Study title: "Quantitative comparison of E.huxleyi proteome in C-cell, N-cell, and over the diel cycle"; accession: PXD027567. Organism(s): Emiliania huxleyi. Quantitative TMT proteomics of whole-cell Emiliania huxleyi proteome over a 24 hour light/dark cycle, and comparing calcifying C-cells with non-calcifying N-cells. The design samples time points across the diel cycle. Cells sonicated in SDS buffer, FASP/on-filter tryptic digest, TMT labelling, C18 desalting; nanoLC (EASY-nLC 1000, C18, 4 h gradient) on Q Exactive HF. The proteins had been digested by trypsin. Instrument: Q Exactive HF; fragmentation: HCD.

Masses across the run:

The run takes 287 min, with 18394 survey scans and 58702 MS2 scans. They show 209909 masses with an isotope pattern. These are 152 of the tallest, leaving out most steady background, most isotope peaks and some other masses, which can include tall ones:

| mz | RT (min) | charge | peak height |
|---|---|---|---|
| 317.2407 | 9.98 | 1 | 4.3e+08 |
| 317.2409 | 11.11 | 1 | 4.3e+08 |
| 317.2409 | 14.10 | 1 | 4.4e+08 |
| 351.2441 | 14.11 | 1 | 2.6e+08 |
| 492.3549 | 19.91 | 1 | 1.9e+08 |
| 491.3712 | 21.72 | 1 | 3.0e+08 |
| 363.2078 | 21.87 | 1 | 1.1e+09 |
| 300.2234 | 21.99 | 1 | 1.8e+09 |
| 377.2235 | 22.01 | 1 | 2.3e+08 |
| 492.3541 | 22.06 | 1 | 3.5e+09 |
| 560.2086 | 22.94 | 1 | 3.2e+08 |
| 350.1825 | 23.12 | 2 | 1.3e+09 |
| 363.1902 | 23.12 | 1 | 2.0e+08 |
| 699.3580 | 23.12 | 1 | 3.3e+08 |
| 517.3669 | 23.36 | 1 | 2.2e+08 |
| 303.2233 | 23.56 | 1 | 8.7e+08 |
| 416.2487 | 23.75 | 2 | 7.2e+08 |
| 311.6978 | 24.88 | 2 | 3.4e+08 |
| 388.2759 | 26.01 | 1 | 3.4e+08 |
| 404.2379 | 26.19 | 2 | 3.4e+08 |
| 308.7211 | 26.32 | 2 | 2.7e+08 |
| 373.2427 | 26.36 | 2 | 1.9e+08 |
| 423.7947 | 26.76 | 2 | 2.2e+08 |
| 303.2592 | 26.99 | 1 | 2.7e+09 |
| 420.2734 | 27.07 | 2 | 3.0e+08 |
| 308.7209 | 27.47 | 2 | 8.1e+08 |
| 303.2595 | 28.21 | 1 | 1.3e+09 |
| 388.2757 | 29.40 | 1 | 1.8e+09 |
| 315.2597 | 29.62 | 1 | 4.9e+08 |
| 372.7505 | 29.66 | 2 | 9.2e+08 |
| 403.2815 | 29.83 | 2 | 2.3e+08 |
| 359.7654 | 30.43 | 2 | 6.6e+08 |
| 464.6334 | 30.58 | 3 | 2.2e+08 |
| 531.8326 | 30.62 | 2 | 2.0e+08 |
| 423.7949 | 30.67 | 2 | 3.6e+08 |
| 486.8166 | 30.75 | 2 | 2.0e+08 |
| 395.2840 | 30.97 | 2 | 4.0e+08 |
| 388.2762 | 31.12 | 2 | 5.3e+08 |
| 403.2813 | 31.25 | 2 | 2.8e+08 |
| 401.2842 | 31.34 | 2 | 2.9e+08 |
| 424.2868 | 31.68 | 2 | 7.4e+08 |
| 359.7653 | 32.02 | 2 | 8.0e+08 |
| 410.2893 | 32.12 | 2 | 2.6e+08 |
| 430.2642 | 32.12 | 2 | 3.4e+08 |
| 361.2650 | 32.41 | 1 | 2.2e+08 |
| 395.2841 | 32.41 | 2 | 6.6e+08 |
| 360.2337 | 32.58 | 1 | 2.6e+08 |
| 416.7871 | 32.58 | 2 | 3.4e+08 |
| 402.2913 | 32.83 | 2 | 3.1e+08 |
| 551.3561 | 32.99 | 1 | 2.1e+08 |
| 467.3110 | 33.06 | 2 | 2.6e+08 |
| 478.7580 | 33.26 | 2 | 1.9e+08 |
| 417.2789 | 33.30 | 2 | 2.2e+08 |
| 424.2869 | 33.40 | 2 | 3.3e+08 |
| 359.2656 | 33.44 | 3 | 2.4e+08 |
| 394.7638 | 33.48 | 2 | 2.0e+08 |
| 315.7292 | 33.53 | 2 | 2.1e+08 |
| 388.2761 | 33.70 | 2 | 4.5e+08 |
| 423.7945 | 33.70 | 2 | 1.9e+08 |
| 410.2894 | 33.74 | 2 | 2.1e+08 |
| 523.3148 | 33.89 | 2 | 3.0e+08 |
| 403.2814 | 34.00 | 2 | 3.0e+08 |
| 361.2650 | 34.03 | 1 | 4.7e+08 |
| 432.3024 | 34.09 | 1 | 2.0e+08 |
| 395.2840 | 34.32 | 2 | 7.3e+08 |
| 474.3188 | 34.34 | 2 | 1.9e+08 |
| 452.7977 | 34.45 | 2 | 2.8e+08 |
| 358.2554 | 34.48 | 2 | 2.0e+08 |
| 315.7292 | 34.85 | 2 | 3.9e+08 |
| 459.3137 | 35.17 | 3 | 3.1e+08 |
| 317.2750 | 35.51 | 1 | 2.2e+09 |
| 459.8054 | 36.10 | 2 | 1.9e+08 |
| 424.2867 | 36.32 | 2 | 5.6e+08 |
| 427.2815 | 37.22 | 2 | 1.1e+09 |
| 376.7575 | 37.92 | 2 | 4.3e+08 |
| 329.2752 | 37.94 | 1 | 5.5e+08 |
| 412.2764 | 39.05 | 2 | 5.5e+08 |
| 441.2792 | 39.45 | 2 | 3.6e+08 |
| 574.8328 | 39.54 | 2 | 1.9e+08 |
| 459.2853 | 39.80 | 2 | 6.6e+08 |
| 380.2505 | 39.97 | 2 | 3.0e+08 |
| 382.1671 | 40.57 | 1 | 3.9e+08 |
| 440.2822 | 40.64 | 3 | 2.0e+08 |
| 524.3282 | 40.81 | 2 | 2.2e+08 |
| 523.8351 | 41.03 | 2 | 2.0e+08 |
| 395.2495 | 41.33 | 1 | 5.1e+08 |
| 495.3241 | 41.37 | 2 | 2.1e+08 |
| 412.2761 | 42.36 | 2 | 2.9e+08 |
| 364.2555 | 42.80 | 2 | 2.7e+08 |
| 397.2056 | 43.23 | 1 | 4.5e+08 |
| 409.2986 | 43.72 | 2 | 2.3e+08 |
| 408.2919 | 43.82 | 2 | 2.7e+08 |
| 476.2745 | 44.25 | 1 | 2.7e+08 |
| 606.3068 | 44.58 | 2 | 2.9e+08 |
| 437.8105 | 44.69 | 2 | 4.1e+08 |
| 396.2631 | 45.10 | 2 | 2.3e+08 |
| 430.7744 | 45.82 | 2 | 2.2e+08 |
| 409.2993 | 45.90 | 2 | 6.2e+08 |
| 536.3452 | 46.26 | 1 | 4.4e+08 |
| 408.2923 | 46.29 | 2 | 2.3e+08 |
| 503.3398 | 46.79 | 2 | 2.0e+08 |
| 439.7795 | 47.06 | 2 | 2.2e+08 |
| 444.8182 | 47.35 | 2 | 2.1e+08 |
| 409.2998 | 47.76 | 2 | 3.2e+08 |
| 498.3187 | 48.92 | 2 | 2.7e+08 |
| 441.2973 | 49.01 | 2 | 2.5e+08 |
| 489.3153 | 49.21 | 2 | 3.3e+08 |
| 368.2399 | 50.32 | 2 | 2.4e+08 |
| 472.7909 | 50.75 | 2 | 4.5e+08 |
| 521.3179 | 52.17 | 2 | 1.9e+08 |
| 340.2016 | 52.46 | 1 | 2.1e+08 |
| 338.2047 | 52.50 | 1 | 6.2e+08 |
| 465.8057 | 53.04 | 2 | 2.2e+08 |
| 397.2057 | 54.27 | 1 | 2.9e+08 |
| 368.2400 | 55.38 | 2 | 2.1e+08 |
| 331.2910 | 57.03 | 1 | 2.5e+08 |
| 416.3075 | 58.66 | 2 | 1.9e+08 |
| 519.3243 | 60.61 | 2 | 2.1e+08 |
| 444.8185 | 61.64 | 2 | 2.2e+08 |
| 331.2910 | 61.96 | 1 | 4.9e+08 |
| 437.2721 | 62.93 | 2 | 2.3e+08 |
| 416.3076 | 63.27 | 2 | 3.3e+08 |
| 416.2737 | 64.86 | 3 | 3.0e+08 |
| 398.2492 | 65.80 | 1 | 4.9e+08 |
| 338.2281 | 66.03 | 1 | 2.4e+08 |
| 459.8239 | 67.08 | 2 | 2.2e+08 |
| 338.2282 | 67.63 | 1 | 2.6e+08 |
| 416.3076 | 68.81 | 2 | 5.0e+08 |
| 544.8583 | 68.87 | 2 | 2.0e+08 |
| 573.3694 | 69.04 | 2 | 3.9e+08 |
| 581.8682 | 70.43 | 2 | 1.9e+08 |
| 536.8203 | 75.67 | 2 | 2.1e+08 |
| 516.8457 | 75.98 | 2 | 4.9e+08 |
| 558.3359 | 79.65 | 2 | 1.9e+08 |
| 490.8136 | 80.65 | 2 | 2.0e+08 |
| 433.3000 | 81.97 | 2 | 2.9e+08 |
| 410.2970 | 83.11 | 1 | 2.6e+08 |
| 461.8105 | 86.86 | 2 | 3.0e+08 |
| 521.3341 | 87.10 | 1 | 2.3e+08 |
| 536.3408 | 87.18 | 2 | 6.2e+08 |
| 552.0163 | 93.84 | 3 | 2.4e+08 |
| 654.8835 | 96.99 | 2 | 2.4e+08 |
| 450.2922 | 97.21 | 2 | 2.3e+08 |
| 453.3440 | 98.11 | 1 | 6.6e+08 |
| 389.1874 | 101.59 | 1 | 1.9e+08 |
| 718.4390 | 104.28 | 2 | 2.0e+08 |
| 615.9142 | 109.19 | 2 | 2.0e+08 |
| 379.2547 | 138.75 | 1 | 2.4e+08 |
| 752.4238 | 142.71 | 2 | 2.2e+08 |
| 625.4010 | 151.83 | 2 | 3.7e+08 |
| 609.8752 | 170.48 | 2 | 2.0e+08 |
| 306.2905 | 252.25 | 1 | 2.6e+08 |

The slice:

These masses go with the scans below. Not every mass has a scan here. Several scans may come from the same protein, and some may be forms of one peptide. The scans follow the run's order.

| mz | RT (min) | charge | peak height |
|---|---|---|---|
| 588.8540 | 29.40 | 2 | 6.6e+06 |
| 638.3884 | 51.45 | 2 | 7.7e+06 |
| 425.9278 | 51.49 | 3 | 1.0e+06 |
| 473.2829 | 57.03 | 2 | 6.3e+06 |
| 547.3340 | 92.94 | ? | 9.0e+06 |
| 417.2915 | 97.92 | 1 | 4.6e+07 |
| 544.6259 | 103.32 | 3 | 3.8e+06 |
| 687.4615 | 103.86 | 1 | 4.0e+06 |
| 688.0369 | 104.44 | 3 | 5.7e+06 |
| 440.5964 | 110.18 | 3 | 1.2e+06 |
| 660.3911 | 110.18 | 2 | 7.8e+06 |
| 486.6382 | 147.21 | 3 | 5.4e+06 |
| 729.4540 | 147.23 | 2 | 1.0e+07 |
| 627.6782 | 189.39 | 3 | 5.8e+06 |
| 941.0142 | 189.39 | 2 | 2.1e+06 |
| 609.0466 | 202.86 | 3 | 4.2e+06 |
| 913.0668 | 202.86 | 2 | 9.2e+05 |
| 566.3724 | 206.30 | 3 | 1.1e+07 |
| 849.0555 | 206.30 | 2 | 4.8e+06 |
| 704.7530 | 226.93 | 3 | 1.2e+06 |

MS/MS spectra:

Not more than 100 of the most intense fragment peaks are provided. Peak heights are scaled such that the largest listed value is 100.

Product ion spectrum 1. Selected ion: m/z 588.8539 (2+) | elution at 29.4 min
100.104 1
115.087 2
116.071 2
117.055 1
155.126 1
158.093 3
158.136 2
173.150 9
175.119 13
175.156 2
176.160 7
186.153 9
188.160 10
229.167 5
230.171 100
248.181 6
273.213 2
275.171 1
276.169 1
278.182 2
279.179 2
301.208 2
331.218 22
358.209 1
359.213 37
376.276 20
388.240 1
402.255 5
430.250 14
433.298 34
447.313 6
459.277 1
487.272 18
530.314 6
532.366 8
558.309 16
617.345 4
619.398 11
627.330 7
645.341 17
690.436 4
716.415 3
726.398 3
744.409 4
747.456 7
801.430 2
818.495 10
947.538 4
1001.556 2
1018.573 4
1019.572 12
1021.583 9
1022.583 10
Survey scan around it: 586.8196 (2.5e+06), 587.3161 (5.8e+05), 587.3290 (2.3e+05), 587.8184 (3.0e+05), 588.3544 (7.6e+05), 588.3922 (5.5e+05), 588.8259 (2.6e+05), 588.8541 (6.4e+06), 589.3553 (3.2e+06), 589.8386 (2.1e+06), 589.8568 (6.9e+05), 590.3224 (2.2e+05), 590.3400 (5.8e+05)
Assignment: (+229.16)-EAGASVGK(+229.16) (confidence 0.99)
Fragment matches: 230.171 -> intact tag; 359.213 -> b(1); 433.298 -> y(2); 331.218 -> a(1); 376.276 -> y(1); 487.272 -> b(3); 645.341 -> b(5); 558.309 -> b(4); 430.250 -> b(2); 619.398 -> y(4); 818.495 -> y(7); 532.366 -> y(3); 747.456 -> y(6); 627.330 -> b(5)-H2O; 530.314 -> a(4); 402.255 -> a(2); 744.409 -> b(6); 690.436 -> y(5); 617.345 -> a(5); 716.415 -> a(6); 726.398 -> b(6)-H2O; 801.430 -> b(7); 459.277 -> a(3)

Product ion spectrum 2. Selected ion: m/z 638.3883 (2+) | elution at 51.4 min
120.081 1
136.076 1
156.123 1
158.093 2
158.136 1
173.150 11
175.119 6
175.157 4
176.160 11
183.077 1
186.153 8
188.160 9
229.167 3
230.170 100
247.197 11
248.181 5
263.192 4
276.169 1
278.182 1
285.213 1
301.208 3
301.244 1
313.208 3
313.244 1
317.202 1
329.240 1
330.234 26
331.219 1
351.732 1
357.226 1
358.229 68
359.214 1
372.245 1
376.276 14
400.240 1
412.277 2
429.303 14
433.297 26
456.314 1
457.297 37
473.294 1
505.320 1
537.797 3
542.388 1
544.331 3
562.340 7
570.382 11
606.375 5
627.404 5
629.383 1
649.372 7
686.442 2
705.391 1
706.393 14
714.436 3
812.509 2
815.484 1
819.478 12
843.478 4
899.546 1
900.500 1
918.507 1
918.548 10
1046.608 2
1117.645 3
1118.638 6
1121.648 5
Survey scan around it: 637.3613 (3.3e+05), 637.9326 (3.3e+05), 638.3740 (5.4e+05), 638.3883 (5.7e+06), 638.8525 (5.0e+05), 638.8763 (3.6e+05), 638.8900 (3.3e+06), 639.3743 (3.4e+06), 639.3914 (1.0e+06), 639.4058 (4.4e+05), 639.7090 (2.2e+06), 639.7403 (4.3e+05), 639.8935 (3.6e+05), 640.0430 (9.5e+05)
Assignment: (+229.16)-QVLGSEGK(+229.16) (confidence 0.99)
Fragment matches: 230.170 -> intact tag; 358.229 -> b(1); 457.297 -> b(2); 330.234 -> a(1); 433.297 -> y(2); 706.393 -> y(5); 376.276 -> y(1); 429.303 -> a(2); 819.478 -> y(6); 570.382 -> b(3); 918.548 -> y(7); 562.340 -> y(3); 649.372 -> y(4); 627.404 -> b(4); 843.478 -> b(6); 714.436 -> b(5); 544.331 -> y(3)-H2O; 686.442 -> a(5); 900.500 -> b(7); 815.484 -> a(6); 542.388 -> a(3); 629.383 -> p-H2O 2+

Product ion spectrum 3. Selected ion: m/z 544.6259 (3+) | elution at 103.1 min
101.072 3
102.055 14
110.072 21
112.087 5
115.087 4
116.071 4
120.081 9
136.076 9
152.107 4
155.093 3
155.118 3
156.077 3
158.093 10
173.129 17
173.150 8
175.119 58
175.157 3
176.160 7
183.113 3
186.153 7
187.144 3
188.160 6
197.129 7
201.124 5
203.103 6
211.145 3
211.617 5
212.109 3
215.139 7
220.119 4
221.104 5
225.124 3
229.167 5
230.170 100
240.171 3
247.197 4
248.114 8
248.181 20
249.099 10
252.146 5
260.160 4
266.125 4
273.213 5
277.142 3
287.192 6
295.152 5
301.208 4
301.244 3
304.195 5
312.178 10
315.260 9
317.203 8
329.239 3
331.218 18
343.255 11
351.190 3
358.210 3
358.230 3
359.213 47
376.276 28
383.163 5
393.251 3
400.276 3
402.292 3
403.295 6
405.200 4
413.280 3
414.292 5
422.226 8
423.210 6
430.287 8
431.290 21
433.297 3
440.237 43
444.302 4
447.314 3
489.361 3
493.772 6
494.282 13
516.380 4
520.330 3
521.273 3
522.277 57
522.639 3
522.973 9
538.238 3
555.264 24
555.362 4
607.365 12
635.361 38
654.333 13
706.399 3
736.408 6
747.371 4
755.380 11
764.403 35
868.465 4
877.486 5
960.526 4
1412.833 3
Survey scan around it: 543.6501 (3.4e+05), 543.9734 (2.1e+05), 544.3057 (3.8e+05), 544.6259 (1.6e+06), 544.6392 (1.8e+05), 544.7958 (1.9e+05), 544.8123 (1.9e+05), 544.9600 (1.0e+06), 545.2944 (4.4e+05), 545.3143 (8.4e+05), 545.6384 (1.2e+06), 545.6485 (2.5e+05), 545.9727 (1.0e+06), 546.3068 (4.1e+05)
Assignment: (+229.16)-EYLELTVDQHR (confidence 0.99)
Fragment matches: 230.170 -> intact tag; 175.119 -> y(1); 522.277 -> b(2); 359.213 -> b(1); 440.237 -> y(3); 635.361 -> b(3); 764.403 -> b(4); 555.264 -> y(4); 110.072 -> Imm-H; 331.218 -> a(1); 173.129 -> internal-TV-CO; 102.055 -> Imm-E; 494.282 -> a(2); 654.333 -> y(5); 607.365 -> a(3); 755.380 -> y(6); 158.093 -> y(1)-NH3; 312.178 -> y(2); 136.076 -> Imm-Y; 422.226 -> y(3)-H2O; 197.129 -> internal-LT-H2O; 215.139 -> internal-LT; 423.210 -> y(3)-NH3; 736.408 -> a(4); 877.486 -> b(5); 201.124 -> internal-TV; 295.152 -> y(2)-NH3; 112.087 -> Imm-R-NH3; 960.526 -> b(6)-H2O; 266.125 -> internal-QH; 868.465 -> y(7); 101.072 -> Imm-Q; 538.238 -> y(4)-NH3; 187.144 -> internal-LT-CO; 212.109 -> y(3)-NH3 2+; 183.113 -> internal-TV-H2O

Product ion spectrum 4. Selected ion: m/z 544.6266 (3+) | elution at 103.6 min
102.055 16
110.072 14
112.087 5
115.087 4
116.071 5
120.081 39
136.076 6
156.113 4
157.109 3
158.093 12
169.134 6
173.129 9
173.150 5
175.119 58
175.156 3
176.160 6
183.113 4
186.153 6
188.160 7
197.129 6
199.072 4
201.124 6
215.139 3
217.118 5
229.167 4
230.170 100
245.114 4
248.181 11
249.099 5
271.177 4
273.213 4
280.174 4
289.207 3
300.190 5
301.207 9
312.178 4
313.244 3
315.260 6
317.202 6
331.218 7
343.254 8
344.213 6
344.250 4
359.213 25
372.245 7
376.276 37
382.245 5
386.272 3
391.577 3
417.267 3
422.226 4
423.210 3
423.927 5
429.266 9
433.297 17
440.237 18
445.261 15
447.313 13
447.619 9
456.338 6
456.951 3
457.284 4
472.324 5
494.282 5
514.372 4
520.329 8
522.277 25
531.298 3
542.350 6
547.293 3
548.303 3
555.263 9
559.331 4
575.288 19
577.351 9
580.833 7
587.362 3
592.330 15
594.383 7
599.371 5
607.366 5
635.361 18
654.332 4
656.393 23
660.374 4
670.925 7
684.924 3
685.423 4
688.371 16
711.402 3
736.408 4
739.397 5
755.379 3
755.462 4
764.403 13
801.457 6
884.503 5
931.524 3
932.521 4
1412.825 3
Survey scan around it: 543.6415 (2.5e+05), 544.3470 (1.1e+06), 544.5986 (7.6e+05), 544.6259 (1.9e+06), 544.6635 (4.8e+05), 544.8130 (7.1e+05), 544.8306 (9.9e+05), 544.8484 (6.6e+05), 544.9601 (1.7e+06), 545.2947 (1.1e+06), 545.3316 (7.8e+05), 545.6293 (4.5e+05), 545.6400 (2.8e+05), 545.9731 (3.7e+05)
Same precursor as scan 3. Shared peaks include that scan's b(3), b(4), y(1), y(2), y(3), y(4), y(5) and y(6).
Assignment: (+229.16)-EYLELTVDQHR (confidence 0.99)
Fragment matches: 230.170 -> intact tag; 175.119 -> y(1); 359.213 -> b(1); 522.277 -> b(2); 635.361 -> b(3); 440.237 -> y(3); 102.055 -> Imm-E; 110.072 -> Imm-H; 764.403 -> b(4); 158.093 -> y(1)-NH3; 555.263 -> y(4); 331.218 -> a(1); 136.076 -> Imm-Y; 607.366 -> a(3); 112.087 -> Imm-R-NH3; 494.282 -> a(2); 654.332 -> y(5); 312.178 -> y(2); 422.226 -> y(3)-H2O; 736.408 -> a(4); 755.379 -> y(6); 157.109 -> y(1)-H2O; 423.210 -> y(3)-NH3

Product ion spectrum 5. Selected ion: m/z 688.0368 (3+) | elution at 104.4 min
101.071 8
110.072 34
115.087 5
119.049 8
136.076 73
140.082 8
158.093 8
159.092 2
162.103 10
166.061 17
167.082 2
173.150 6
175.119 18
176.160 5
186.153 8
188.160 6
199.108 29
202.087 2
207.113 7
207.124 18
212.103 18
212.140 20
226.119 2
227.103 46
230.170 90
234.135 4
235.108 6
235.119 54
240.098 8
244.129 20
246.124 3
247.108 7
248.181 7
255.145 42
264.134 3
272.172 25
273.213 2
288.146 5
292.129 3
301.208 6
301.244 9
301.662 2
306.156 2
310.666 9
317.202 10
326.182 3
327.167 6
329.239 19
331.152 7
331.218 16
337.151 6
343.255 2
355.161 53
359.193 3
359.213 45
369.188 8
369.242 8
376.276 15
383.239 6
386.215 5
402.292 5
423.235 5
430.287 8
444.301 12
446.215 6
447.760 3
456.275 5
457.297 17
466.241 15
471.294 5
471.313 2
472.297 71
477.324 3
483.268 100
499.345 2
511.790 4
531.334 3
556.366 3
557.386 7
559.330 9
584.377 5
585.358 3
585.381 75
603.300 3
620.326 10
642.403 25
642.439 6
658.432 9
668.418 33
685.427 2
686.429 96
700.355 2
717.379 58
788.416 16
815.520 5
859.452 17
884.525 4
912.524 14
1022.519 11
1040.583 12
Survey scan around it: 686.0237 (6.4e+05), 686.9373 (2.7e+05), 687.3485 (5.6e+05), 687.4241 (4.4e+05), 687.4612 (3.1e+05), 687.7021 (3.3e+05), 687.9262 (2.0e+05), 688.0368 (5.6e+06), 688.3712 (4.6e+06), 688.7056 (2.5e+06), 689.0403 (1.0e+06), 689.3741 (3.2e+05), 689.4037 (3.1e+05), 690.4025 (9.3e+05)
Assignment: (+229.16)-ELLTPEQYAAPHPNPR (confidence 0.99)
Fragment matches: 483.268 -> y(4); 686.429 -> b(4); 230.170 -> intact tag; 585.381 -> b(3); 136.076 -> Imm-Y; 472.297 -> b(2); 717.379 -> y(6); 235.119 -> internal-PH; 355.161 -> internal-PEQ; 227.103 -> internal-PE; 359.213 -> b(1); 255.145 -> y(2)-NH3; 110.072 -> Imm-H; 668.418 -> b(4)-H2O; 199.108 -> internal-TP; 272.172 -> y(2); 212.103 -> internal-PN; 175.119 -> y(1); 207.124 -> internal-PH-CO; 859.452 -> y(8); 788.416 -> y(7); 331.218 -> a(1); 466.241 -> y(4)-NH3; 912.524 -> b(6); 1040.583 -> b(7); 444.301 -> a(2); 1022.519 -> y(9); 620.326 -> y(5); 310.666 -> y(5) 2+; 658.432 -> a(4); 369.188 -> y(3)-NH3; 158.093 -> y(1)-NH3; 101.071 -> Imm-Q; 207.113 -> internal-YA-CO; 557.386 -> a(3); 235.108 -> internal-YA; 446.215 -> internal-PHPN; 337.151 -> internal-PEQ-H2O; 386.215 -> y(3); 884.525 -> a(6); 359.193 -> y(6) 2+; 292.129 -> internal-QY; 264.134 -> internal-QY-CO; 603.300 -> y(5)-NH3; 700.355 -> y(6)-NH3; 306.156 -> internal-APH

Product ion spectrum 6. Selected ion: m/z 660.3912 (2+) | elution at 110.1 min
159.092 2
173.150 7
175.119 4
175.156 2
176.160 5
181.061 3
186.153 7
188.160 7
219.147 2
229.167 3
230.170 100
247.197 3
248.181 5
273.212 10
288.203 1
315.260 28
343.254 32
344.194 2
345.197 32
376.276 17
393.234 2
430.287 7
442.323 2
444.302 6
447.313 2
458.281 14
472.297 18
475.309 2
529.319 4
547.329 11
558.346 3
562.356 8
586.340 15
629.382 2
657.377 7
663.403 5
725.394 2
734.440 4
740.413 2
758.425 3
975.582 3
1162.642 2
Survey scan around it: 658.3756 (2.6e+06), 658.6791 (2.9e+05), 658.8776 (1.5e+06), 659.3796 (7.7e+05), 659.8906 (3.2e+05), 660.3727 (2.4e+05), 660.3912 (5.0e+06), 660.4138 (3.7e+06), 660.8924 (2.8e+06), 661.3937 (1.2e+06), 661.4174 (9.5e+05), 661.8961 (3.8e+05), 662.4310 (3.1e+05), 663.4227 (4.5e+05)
Assignment: (+229.16)-DLQATWK(+229.16) (confidence 0.99)
Fragment matches: 230.170 -> intact tag; 345.197 -> b(1); 376.276 -> y(1); 586.340 -> b(3); 458.281 -> b(2); 562.356 -> y(2); 430.287 -> a(2); 657.377 -> b(4); 663.403 -> y(3); 734.440 -> y(4); 975.582 -> y(6); 758.425 -> b(5); 558.346 -> a(3); 629.382 -> a(4); 159.092 -> Imm-W; 740.413 -> b(5)-H2O

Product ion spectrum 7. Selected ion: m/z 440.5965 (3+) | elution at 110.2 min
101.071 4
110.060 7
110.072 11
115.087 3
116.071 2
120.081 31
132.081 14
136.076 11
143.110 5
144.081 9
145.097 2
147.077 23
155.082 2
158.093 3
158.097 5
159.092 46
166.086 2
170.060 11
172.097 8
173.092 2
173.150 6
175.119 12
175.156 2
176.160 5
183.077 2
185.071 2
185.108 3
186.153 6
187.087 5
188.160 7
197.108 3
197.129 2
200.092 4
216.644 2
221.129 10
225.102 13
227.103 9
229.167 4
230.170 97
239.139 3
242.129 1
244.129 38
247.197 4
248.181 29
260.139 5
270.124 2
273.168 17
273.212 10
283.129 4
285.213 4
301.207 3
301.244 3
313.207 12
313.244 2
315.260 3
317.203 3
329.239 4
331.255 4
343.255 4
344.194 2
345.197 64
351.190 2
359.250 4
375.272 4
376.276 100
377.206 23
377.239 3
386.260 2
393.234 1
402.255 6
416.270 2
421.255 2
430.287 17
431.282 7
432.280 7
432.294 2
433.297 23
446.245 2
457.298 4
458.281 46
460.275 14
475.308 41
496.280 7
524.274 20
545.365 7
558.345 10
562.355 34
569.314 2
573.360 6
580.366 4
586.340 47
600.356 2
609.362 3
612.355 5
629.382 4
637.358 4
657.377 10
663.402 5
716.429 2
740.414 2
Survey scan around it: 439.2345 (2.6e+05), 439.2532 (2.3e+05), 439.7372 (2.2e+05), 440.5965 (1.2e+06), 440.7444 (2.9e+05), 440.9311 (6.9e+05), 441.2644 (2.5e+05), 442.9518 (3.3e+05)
Same neutral mass as scan 6, in a different charge state and at about the same time. Recurring here: scan 6's b(1), b(2), b(3), b(4), y(1), y(2) and y(3).
Assignment: (+229.16)-DLQATWK(+229.16) (confidence 0.95)
Fragment matches: 376.276 -> y(1); 230.170 -> intact tag; 345.197 -> b(1); 586.340 -> b(3); 159.092 -> Imm-W; 458.281 -> b(2); 562.355 -> y(2); 430.287 -> a(2); 273.168 -> y(2)-NH3 2+; 657.377 -> b(4); 558.345 -> a(3); 663.402 -> y(3); 629.382 -> a(4); 359.250 -> y(1)-NH3; 101.071 -> Imm-Q; 317.203 -> a(1); 740.414 -> b(5)-H2O; 569.314 -> b(3)-NH3; 716.429 -> y(4)-H2O

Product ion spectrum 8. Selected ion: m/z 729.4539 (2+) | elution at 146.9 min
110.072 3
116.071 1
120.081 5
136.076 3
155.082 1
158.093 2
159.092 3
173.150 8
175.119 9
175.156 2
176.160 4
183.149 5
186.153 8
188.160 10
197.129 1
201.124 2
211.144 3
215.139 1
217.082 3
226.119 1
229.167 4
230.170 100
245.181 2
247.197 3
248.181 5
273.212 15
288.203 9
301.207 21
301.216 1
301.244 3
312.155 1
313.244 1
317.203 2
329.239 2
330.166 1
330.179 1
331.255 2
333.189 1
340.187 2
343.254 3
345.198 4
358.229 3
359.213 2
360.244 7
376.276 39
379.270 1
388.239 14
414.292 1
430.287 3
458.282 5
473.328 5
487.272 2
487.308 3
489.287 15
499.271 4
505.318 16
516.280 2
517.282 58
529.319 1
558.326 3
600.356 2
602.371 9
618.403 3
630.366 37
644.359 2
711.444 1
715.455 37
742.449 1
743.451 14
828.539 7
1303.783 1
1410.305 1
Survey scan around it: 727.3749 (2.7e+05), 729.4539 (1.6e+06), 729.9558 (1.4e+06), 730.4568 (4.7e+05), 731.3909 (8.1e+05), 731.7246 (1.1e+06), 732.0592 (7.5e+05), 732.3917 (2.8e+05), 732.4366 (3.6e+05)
Assignment: (+229.16)-ASEILPIEK(+229.16) (confidence 0.99)
Fragment matches: 230.170 -> intact tag; 517.282 -> b(3); 376.276 -> y(1); 630.366 -> b(4); 715.455 -> y(4); 301.207 -> b(1); 505.318 -> y(2); 273.212 -> a(1); 489.287 -> a(3); 743.451 -> b(5); 388.239 -> b(2); 602.371 -> a(4); 828.539 -> y(5); 360.244 -> a(2); 183.149 -> internal-LP-CO; 499.271 -> b(3)-H2O; 211.144 -> internal-LP; 618.403 -> y(3); 217.082 -> internal-SE; 358.229 -> y(4) 2+; 487.308 -> y(2)-H2O; 340.187 -> internal-PIE; 330.166 -> internal-SEI; 312.155 -> internal-SEI-H2O

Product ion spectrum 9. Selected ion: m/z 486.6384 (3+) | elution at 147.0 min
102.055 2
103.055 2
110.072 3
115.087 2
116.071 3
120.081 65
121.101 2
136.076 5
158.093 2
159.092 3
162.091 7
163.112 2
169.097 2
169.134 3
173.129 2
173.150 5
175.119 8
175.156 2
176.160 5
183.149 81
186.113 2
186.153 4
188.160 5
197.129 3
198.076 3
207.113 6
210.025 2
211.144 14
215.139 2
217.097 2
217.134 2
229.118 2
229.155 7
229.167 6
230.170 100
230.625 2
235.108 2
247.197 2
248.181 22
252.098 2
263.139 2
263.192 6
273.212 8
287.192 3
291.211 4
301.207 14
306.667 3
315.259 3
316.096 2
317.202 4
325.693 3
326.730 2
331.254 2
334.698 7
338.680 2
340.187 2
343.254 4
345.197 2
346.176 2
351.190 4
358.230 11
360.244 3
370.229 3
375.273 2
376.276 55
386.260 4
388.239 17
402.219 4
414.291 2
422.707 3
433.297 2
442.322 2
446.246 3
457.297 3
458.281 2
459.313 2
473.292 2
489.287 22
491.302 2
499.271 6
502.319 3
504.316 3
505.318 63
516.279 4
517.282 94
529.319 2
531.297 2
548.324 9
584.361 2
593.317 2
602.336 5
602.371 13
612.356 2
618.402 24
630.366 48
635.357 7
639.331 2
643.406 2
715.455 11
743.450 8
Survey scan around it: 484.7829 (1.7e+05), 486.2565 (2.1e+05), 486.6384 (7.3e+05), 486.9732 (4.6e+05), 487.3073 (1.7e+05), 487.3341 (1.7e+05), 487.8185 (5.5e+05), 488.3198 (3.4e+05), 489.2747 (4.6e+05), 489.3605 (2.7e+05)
The same neutral mass as scan 8, in a different charge state and at about the same time. Shared peaks include scan 8's b(3), b(4), b(5), y(1), y(2), y(3), y(4) and y(4) 2+.
Assignment: (+229.16)-ASEILPIEK(+229.16) (confidence 0.99)
Fragment matches: 230.170 -> intact tag; 517.282 -> b(3); 183.149 -> internal-LP-CO; 505.318 -> y(2); 376.276 -> y(1); 630.366 -> b(4); 618.402 -> y(3); 489.287 -> a(3); 388.239 -> b(2); 211.144 -> internal-LP; 301.207 -> b(1); 602.371 -> a(4); 715.455 -> y(4); 358.230 -> y(4) 2+; 743.450 -> b(5); 273.212 -> a(1); 499.271 -> b(3)-H2O; 360.244 -> a(2); 370.229 -> b(2)-H2O; 340.187 -> internal-PIE; 102.055 -> Imm-E; 612.356 -> b(4)-H2O

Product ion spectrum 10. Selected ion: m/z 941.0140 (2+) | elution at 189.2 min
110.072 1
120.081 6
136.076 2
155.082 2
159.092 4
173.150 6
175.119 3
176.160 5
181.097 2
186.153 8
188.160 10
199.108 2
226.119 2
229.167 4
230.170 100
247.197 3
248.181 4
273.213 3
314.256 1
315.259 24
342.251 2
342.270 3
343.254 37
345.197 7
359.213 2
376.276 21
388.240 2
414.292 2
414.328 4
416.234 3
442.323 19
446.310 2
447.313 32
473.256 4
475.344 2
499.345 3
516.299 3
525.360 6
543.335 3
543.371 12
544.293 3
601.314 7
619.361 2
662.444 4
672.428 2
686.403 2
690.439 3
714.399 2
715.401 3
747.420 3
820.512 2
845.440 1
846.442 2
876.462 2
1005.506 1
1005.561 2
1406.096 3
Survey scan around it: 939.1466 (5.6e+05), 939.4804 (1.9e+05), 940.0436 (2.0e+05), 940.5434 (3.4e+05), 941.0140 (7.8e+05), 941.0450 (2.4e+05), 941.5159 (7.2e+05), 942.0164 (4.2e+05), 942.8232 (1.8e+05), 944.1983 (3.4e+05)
Assignment: (+229.16)-IVTFWEEGAGDAK(+229.16) (confidence 0.99)
Fragment matches: 230.170 -> intact tag; 343.254 -> b(1); 447.313 -> y(2); 315.259 -> a(1); 376.276 -> y(1); 442.323 -> b(2); 543.371 -> b(3); 525.360 -> b(3)-H2O; 120.081 -> Imm-F; 414.328 -> a(2); 662.444 -> a(4); 159.092 -> Imm-W; 690.439 -> b(4); 747.420 -> y(6); 672.428 -> b(4)-H2O; 876.462 -> y(7); 1005.561 -> b(6); 619.361 -> y(4); 1005.506 -> y(8)

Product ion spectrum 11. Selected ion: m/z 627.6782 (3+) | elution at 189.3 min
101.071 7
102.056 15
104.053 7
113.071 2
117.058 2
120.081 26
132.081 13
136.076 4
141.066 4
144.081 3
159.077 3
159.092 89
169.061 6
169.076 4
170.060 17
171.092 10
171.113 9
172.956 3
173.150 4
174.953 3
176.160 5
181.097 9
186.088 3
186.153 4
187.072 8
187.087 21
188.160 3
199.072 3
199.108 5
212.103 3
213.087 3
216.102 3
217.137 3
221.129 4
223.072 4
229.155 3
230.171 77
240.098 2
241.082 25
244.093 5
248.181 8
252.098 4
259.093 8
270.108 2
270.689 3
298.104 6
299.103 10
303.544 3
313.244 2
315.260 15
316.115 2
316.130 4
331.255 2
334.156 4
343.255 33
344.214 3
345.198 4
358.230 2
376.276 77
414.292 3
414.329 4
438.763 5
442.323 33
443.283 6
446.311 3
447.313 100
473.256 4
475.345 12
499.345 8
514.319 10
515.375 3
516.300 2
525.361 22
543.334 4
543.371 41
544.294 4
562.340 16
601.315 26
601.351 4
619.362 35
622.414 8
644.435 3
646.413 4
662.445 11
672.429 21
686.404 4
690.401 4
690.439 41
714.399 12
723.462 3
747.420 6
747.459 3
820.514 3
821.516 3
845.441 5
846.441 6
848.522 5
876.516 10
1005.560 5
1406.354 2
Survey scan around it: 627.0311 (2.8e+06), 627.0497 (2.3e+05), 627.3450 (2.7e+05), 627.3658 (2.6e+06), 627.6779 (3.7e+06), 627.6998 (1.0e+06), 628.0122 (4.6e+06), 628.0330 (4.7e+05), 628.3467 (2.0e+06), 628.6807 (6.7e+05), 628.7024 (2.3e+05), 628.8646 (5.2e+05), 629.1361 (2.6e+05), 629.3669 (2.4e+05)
The same neutral mass as scan 10, in a different charge state and at about the same time. The peaks in common include that scan's b(2), b(3), b(4), b(6), y(1), y(2), y(4) and y(6).
Assignment: (+229.16)-IVTFWEEGAGDAK(+229.16) (confidence 0.99)
Fragment matches: 447.313 -> y(2); 159.092 -> Imm-W; 230.171 -> intact tag; 376.276 -> y(1); 690.439 -> b(4); 543.371 -> b(3); 619.362 -> y(4); 343.255 -> b(1); 442.323 -> b(2); 120.081 -> Imm-F; 241.082 -> internal-EE-H2O; 525.361 -> b(3)-H2O; 672.429 -> b(4)-H2O; 562.340 -> y(3); 102.056 -> Imm-E; 315.260 -> a(1); 662.445 -> a(4); 876.516 -> b(5); 187.072 -> internal-EG; 259.093 -> internal-EE; 298.104 -> internal-EEG-H2O; 169.061 -> internal-EG-H2O; 747.420 -> y(6); 244.093 -> internal-AGD; 1005.560 -> b(6); 848.522 -> a(5); 316.130 -> internal-WE; 334.156 -> internal-FW; 690.401 -> y(5); 414.329 -> a(2); 601.351 -> y(4)-H2O; 186.088 -> internal-GAG; 515.375 -> a(3); 159.077 -> internal-EG-CO; 316.115 -> internal-EEG

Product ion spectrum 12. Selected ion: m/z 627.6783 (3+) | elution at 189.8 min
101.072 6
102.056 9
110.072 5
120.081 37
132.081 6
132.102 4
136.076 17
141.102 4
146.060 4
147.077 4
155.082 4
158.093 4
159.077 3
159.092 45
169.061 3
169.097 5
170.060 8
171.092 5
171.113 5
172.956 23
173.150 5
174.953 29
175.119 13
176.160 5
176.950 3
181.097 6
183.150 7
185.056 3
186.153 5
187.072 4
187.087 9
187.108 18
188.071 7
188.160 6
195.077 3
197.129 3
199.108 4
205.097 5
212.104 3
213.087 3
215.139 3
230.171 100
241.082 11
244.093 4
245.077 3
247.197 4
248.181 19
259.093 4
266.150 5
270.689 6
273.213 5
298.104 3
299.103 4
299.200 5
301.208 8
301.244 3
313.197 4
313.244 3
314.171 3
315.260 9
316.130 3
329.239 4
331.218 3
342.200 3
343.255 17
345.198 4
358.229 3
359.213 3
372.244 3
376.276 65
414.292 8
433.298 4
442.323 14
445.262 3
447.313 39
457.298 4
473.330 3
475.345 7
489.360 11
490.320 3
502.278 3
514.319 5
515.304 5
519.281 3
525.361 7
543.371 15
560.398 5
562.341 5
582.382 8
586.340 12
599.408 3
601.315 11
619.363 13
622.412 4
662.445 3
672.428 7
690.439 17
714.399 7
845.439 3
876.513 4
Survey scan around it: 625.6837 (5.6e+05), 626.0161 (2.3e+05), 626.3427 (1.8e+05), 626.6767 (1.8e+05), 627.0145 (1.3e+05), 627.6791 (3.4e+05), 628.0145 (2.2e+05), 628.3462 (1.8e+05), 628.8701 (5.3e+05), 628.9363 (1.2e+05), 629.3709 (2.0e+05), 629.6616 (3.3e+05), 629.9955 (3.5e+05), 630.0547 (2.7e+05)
Same precursor as scan 11. Recurring here: that scan's b(2), b(3), b(4), b(5), y(1), y(2), y(3) and y(4).
Assignment: (+229.16)-IVTFWEEGAGDAK(+229.16) (confidence 0.99)
Fragment matches: 230.171 -> intact tag; 376.276 -> y(1); 159.092 -> Imm-W; 447.313 -> y(2); 120.081 -> Imm-F; 690.439 -> b(4); 343.255 -> b(1); 543.371 -> b(3); 442.323 -> b(2); 619.363 -> y(4); 102.056 -> Imm-E; 315.260 -> a(1); 672.428 -> b(4)-H2O; 525.361 -> b(3)-H2O; 562.341 -> y(3); 876.513 -> b(5); 244.093 -> internal-AGD; 662.445 -> a(4)

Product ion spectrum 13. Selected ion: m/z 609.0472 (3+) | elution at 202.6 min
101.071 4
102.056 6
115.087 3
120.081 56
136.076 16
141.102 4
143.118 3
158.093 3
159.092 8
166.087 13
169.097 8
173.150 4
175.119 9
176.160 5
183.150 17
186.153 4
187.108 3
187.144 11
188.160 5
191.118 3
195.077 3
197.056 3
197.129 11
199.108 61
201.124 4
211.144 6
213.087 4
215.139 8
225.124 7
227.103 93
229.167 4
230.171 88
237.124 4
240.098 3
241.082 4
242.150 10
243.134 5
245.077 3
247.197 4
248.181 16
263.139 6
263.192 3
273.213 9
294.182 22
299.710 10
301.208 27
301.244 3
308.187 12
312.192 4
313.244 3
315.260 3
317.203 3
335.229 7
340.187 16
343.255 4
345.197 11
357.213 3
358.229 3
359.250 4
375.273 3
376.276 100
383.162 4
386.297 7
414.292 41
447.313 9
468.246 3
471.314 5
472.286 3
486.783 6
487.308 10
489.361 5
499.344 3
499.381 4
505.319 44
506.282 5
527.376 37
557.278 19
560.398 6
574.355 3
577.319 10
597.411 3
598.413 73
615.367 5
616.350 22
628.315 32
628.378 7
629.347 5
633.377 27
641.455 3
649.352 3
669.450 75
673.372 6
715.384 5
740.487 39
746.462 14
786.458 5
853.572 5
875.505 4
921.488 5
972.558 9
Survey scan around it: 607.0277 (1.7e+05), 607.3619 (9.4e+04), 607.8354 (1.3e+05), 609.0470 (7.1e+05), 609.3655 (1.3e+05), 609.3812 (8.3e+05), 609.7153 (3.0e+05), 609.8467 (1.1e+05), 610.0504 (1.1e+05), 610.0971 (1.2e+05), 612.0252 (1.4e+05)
Assignment: (+229.16)-ALIAAALPELQEK(+229.16) (confidence 0.99)
Fragment matches: 376.276 -> y(1); 227.103 -> internal-PE; 230.171 -> intact tag; 669.450 -> b(5); 598.413 -> b(4); 199.108 -> internal-PE-CO; 505.319 -> y(2); 414.292 -> b(2); 740.487 -> b(6); 527.376 -> b(3); 301.208 -> b(1); 633.377 -> y(3); 616.350 -> y(3)-NH3; 183.150 -> internal-LP-CO; 340.187 -> internal-LPE; 746.462 -> y(4); 308.187 -> y(3)-H2O 2+; 242.150 -> internal-LQ; 487.308 -> y(2)-H2O; 273.213 -> a(1); 972.558 -> y(6); 215.139 -> internal-EL-CO; 386.297 -> a(2); 225.124 -> internal-EL-H2O; 486.783 -> y(6) 2+; 211.144 -> internal-LP; 102.056 -> Imm-E; 853.572 -> b(7); 243.134 -> internal-EL; 615.367 -> y(3)-H2O; 875.505 -> y(5); 101.071 -> Imm-Q; 499.381 -> a(3); 359.250 -> y(1)-NH3; 468.246 -> internal-PELQ; 641.455 -> a(5)

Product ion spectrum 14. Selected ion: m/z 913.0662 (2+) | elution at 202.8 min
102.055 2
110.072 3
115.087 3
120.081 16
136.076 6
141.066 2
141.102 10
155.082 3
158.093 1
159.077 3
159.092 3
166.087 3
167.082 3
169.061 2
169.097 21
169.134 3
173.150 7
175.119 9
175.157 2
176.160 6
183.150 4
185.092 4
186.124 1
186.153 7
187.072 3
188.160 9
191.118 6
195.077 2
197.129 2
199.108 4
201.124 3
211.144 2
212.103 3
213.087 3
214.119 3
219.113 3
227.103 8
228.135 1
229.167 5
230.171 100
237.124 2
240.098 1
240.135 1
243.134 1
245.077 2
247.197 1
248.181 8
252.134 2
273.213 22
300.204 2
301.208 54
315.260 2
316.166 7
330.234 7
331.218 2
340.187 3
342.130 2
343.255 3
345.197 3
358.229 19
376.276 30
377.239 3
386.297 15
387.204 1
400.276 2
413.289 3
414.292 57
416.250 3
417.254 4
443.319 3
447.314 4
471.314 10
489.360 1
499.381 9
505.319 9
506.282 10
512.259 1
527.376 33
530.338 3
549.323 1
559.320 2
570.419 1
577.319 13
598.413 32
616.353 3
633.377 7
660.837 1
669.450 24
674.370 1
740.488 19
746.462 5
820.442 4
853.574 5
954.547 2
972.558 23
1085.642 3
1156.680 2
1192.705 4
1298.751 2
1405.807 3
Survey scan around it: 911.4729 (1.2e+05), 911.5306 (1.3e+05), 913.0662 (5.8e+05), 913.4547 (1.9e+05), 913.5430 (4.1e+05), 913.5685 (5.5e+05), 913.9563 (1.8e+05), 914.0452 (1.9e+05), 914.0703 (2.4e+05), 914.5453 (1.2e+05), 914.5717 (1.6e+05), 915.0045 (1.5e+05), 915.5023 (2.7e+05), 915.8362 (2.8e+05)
The same neutral mass as scan 13, in a different charge state and at about the same time. Shared peaks include that scan's b(5), b(6), b(7), y(1), y(2), y(3), y(4) and y(6).
Assignment: (+229.16)-ALIAAALPELQEK(+229.16) (confidence 0.99)
Fragment matches: 230.171 -> intact tag; 414.292 -> b(2); 301.208 -> b(1); 527.376 -> b(3); 598.413 -> b(4); 376.276 -> y(1); 669.450 -> b(5); 972.558 -> y(6); 273.213 -> a(1); 740.488 -> b(6); 386.297 -> a(2); 499.381 -> a(3); 505.319 -> y(2); 227.103 -> internal-PE; 633.377 -> y(3); 746.462 -> y(4); 853.574 -> b(7); 183.150 -> internal-LP-CO; 199.108 -> internal-PE-CO; 340.187 -> internal-LPE; 616.353 -> y(3)-NH3; 1085.642 -> y(7); 214.119 -> internal-AAA; 102.055 -> Imm-E; 1156.680 -> y(8); 1298.751 -> y(10); 954.547 -> y(6)-H2O; 211.144 -> internal-LP; 243.134 -> internal-EL; 570.419 -> a(4)

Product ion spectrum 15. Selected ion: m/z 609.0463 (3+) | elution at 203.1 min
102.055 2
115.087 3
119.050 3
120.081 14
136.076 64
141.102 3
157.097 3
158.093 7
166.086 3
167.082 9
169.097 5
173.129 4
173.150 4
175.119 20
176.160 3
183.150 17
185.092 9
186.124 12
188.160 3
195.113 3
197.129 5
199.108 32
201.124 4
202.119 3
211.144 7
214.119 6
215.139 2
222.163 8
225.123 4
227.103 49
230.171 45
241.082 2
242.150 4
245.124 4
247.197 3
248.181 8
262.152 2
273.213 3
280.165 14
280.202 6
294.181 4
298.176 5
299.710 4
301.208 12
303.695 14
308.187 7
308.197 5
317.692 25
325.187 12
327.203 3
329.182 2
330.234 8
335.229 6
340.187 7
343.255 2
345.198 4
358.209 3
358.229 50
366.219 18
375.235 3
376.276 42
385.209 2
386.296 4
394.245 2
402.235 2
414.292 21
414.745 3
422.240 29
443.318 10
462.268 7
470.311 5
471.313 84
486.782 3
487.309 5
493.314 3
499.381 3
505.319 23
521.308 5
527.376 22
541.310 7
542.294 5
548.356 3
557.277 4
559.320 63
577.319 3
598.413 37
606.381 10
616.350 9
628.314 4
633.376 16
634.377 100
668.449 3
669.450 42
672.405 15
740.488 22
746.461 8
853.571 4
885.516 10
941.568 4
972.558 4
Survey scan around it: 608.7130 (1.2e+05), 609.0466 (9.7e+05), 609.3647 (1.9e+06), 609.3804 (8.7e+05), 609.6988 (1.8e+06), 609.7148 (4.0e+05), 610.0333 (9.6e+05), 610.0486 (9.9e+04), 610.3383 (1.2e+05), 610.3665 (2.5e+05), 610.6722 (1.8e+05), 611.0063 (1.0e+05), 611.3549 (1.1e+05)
Same neutral mass as scan 14, in a different charge state and at about the same time. Recurring here: that scan's b(5), b(6), b(7), y(1), y(2), y(3), y(4) and y(6).
Assignment: (+229.16)-ALIAAALPELQEK(+229.16) (confidence 0.99)
Fragment matches: 230.171 -> intact tag; 376.276 -> y(1); 669.450 -> b(5); 598.413 -> b(4); 505.319 -> y(2); 527.376 -> b(3); 740.488 -> b(6); 414.292 -> b(2); 633.376 -> y(3); 301.208 -> b(1); 616.350 -> y(3)-NH3; 746.461 -> y(4); 308.187 -> y(3)-H2O 2+; 340.187 -> internal-LPE; 214.119 -> internal-AAA; 487.309 -> y(2)-H2O; 972.558 -> y(6); 853.571 -> b(7); 386.296 -> a(2); 327.203 -> internal-IAAA; 273.213 -> a(1); 486.782 -> y(6) 2+; 499.381 -> a(3); 102.055 -> Imm-E
Probably mixed in: (+229.16)-QIYPPINVLPSLSR, 3+, precursor 609.36. Ions: 175.119 -> y(1); 262.152 -> y(2); 375.235 -> y(3); 462.268 -> y(4); 471.313 -> b(2); 559.320 -> y(5); 634.377 -> b(3); 672.405 -> y(6); 885.516 -> y(8); 941.568 -> b(6)

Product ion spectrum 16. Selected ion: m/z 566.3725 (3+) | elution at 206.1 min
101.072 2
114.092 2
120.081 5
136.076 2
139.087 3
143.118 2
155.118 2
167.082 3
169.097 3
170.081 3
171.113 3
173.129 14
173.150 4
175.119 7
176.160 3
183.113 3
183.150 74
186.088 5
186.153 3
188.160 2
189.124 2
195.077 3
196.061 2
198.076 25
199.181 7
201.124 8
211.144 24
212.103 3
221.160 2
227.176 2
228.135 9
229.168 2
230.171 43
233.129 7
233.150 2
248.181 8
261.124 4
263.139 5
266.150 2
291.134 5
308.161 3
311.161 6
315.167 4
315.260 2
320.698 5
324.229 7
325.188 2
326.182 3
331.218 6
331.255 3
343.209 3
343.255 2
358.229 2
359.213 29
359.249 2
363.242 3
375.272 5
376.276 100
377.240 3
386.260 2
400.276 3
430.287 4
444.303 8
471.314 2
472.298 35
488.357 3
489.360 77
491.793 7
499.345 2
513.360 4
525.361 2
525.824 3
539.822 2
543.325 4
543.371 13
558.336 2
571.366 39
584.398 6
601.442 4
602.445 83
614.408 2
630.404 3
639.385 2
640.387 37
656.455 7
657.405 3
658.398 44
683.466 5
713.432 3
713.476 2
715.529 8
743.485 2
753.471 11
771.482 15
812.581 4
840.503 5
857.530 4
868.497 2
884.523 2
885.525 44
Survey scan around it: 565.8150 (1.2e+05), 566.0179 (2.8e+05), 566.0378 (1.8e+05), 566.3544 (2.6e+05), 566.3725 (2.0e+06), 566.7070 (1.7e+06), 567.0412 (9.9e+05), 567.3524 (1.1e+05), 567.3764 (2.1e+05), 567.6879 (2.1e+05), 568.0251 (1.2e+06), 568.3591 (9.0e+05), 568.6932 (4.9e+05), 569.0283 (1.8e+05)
Assignment: (+229.16)-EIVSLNPILIK(+229.16) (confidence 0.99)
Fragment matches: 376.276 -> y(1); 602.445 -> y(3); 489.360 -> y(2); 183.150 -> internal-PI-CO; 885.525 -> b(6); 658.398 -> b(4); 230.171 -> intact tag; 571.366 -> b(3); 640.387 -> b(4)-H2O; 472.298 -> b(2); 359.213 -> b(1); 211.144 -> internal-PI; 771.482 -> b(5); 173.129 -> internal-SL-CO; 543.371 -> a(3); 753.471 -> b(5)-H2O; 228.135 -> internal-LN; 715.529 -> y(4); 444.303 -> a(2); 201.124 -> internal-SL; 324.229 -> internal-PIL; 199.181 -> internal-IL-CO; 331.218 -> a(1); 315.167 -> internal-SLN; 812.581 -> y(5); 857.530 -> a(6); 183.113 -> internal-SL-H2O; 630.404 -> a(4); 212.103 -> internal-NP; 743.485 -> a(5); 868.497 -> b(6)-NH3; 359.249 -> y(1)-NH3; 325.188 -> internal-LNP; 227.176 -> internal-IL

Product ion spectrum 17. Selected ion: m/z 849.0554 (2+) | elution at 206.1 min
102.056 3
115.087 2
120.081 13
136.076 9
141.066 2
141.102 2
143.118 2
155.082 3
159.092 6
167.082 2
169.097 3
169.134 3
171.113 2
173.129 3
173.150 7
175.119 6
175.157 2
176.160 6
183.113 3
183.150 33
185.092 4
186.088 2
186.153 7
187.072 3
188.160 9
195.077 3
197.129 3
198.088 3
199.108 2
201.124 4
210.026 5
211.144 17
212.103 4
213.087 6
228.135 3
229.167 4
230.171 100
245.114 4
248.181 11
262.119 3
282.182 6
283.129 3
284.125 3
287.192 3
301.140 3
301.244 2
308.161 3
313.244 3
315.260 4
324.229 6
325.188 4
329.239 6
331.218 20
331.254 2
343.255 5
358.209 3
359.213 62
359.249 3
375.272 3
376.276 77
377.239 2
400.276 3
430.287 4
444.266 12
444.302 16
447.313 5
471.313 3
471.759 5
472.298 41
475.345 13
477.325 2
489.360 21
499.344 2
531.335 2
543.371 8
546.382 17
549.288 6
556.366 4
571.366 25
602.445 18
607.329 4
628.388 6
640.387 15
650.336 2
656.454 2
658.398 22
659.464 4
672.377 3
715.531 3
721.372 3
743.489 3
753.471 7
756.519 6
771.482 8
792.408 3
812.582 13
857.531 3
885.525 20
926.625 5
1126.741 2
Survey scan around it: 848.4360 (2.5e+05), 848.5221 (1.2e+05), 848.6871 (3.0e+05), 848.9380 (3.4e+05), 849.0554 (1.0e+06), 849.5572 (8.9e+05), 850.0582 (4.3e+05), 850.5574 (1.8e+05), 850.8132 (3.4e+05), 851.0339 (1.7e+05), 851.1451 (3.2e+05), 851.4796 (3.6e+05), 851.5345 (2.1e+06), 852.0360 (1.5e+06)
The same neutral mass as scan 16, in a different charge state and at about the same time. The peaks in common include that scan's b(4), b(5), b(6), y(1), y(2), y(3), y(4) and y(5).
Assignment: (+229.16)-EIVSLNPILIK(+229.16) (confidence 0.99)
Fragment matches: 230.171 -> intact tag; 376.276 -> y(1); 359.213 -> b(1); 472.298 -> b(2); 183.150 -> internal-PI-CO; 571.366 -> b(3); 658.398 -> b(4); 489.360 -> y(2); 885.525 -> b(6); 331.218 -> a(1); 602.445 -> y(3); 211.144 -> internal-PI; 444.302 -> a(2); 640.387 -> b(4)-H2O; 812.582 -> y(5); 543.371 -> a(3); 771.482 -> b(5); 753.471 -> b(5)-H2O; 324.229 -> internal-PIL; 926.625 -> y(6); 325.188 -> internal-LNP; 212.103 -> internal-NP; 201.124 -> internal-SL; 857.531 -> a(6); 359.249 -> y(1)-NH3; 743.489 -> a(5); 173.129 -> internal-SL-CO; 102.056 -> Imm-E; 228.135 -> internal-LN; 715.531 -> y(4); 183.113 -> internal-SL-H2O; 1126.741 -> y(8)

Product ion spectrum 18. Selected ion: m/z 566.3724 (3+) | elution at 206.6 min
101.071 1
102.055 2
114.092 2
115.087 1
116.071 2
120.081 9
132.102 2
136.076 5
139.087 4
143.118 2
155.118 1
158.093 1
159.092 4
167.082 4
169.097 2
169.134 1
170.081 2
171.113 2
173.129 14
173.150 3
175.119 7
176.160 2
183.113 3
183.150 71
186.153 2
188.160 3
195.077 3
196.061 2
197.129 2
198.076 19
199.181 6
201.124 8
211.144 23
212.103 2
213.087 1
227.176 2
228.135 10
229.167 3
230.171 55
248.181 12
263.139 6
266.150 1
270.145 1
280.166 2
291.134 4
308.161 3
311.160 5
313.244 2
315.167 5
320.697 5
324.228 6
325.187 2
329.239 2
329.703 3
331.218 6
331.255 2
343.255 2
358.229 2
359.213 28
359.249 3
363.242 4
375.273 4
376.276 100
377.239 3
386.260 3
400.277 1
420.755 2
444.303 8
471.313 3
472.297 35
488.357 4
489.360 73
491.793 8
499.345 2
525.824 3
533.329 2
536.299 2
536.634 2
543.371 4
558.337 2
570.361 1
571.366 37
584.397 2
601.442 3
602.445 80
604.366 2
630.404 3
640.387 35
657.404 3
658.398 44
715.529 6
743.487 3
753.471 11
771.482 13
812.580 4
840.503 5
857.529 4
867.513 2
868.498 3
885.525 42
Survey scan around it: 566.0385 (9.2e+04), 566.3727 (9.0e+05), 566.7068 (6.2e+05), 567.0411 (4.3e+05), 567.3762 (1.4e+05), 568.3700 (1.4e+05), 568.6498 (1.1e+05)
Same precursor as scan 16. The peaks in common include scan 16's b(4), b(5), b(6), y(1), y(2), y(3), y(4) and y(5).
Assignment: (+229.16)-EIVSLNPILIK(+229.16) (confidence 0.99)
Fragment matches: 376.276 -> y(1); 602.445 -> y(3); 489.360 -> y(2); 183.150 -> internal-PI-CO; 230.171 -> intact tag; 658.398 -> b(4); 885.525 -> b(6); 571.366 -> b(3); 640.387 -> b(4)-H2O; 472.297 -> b(2); 359.213 -> b(1); 211.144 -> internal-PI; 173.129 -> internal-SL-CO; 771.482 -> b(5); 753.471 -> b(5)-H2O; 228.135 -> internal-LN; 201.124 -> internal-SL; 444.303 -> a(2); 324.228 -> internal-PIL; 715.529 -> y(4); 331.218 -> a(1); 199.181 -> internal-IL-CO; 315.167 -> internal-SLN; 812.580 -> y(5); 543.371 -> a(3); 857.529 -> a(6); 359.249 -> y(1)-NH3; 183.113 -> internal-SL-H2O; 743.487 -> a(5); 630.404 -> a(4); 868.498 -> b(6)-NH3; 325.187 -> internal-LNP; 212.103 -> internal-NP; 867.513 -> b(6)-H2O; 227.176 -> internal-IL; 102.055 -> Imm-E

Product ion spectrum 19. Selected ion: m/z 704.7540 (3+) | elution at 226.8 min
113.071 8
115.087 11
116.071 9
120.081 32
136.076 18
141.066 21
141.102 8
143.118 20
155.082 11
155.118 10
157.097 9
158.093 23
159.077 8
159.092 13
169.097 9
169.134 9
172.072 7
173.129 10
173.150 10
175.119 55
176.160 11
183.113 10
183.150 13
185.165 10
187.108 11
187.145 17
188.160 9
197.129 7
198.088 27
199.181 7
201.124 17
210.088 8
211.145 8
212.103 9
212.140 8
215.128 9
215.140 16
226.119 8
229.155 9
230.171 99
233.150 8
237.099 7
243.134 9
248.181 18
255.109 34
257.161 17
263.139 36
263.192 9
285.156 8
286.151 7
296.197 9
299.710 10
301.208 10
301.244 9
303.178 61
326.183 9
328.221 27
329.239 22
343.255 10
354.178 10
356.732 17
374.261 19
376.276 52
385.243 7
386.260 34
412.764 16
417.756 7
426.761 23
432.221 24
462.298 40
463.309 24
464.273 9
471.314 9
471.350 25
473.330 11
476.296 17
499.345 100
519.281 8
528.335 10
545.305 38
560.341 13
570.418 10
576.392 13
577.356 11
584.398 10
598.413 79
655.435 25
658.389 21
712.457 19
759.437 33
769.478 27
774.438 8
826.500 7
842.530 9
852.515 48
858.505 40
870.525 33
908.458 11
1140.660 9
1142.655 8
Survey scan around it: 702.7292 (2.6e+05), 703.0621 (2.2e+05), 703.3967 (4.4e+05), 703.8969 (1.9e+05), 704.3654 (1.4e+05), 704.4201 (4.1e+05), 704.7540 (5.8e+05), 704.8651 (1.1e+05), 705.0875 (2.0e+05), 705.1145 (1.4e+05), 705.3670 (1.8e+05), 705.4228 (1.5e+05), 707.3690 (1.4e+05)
Assignment: (+229.16)-VGLVGGGTVGGGIVTILEGAR at M+1 (confidence 0.99)
Fragment matches: 499.345 -> b(3); 230.171 -> intact tag; 598.413 -> b(4); 303.178 -> y(3); 175.119 -> y(1); 852.515 -> b(8)-H2O; 858.505 -> y(8); 545.305 -> y(5); 386.260 -> b(2); 870.525 -> b(8); 759.437 -> y(7); 769.478 -> b(7); 328.221 -> internal-TIL; 655.435 -> b(5); 471.350 -> a(3); 432.221 -> y(4); 158.093 -> y(1)-NH3; 329.239 -> b(1); 658.389 -> y(6); 712.457 -> b(6); 570.418 -> a(4); 1140.660 -> b(12); 842.530 -> a(8); 301.244 -> a(1); 1142.655 -> y(12); 285.156 -> internal-GGGI; 172.072 -> internal-GGG; 286.151 -> y(3)-NH3

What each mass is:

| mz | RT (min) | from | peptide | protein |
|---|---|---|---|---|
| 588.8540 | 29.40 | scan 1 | (+229.16)-EAGASVGK(+229.16) | NEUB |
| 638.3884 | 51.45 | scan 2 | (+229.16)-QVLGSEGK(+229.16) | Homoserine dehydrogenase (R1EUE7) |
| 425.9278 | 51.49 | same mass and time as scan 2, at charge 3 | (+229.16)-QVLGSEGK(+229.16) | Homoserine dehydrogenase (R1EUE7) |
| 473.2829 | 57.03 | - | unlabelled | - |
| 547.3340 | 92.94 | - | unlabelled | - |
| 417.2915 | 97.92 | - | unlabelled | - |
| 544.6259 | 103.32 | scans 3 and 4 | (+229.16)-EYLELTVDQHR | NEUB |
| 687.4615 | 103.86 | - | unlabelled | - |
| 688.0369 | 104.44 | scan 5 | (+229.16)-ELLTPEQYAAPHPNPR | NEUB |
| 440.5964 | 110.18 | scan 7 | (+229.16)-DLQATWK(+229.16) | NEUB |
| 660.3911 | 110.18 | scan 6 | (+229.16)-DLQATWK(+229.16) | NEUB |
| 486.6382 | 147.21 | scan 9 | (+229.16)-ASEILPIEK(+229.16) | NEUB |
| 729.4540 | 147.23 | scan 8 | (+229.16)-ASEILPIEK(+229.16) | NEUB |
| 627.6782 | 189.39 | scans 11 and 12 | (+229.16)-IVTFWEEGAGDAK(+229.16) | NEUB |
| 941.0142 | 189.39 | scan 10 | (+229.16)-IVTFWEEGAGDAK(+229.16) | NEUB |
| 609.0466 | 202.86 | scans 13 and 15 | (+229.16)-ALIAAALPELQEK(+229.16) | Homoserine dehydrogenase (R1EUE7) |
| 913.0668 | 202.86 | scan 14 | (+229.16)-ALIAAALPELQEK(+229.16) | Homoserine dehydrogenase (R1EUE7) |
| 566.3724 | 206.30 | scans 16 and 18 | (+229.16)-EIVSLNPILIK(+229.16) | NEUB |
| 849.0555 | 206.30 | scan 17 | (+229.16)-EIVSLNPILIK(+229.16) | NEUB |
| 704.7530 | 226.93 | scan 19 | (+229.16)-VGLVGGGTVGGGIVTILEGAR at M+1 | Homoserine dehydrogenase (R1EUE7) |

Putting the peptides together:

- Scans 1, 3, 4, 5, 6, 7, 8, 9, 10, 11, 12, 16, 17 and 18: 7 peptides of N-acetylneuraminic acid synthase (NEUB, R1BLY5). These scans cover residues 35-42, 50-65, 77-87, 112-122, 160-172, 263-269 and 275-283 of its 301 residues.
- Scans 2, 13, 14, 15 and 19: 3 peptides of Homoserine dehydrogenase (EMIHUDRAFT_427030, R1EUE7). These scans cover residues 41-61, 141-153 and 161-168 of its 393 residues.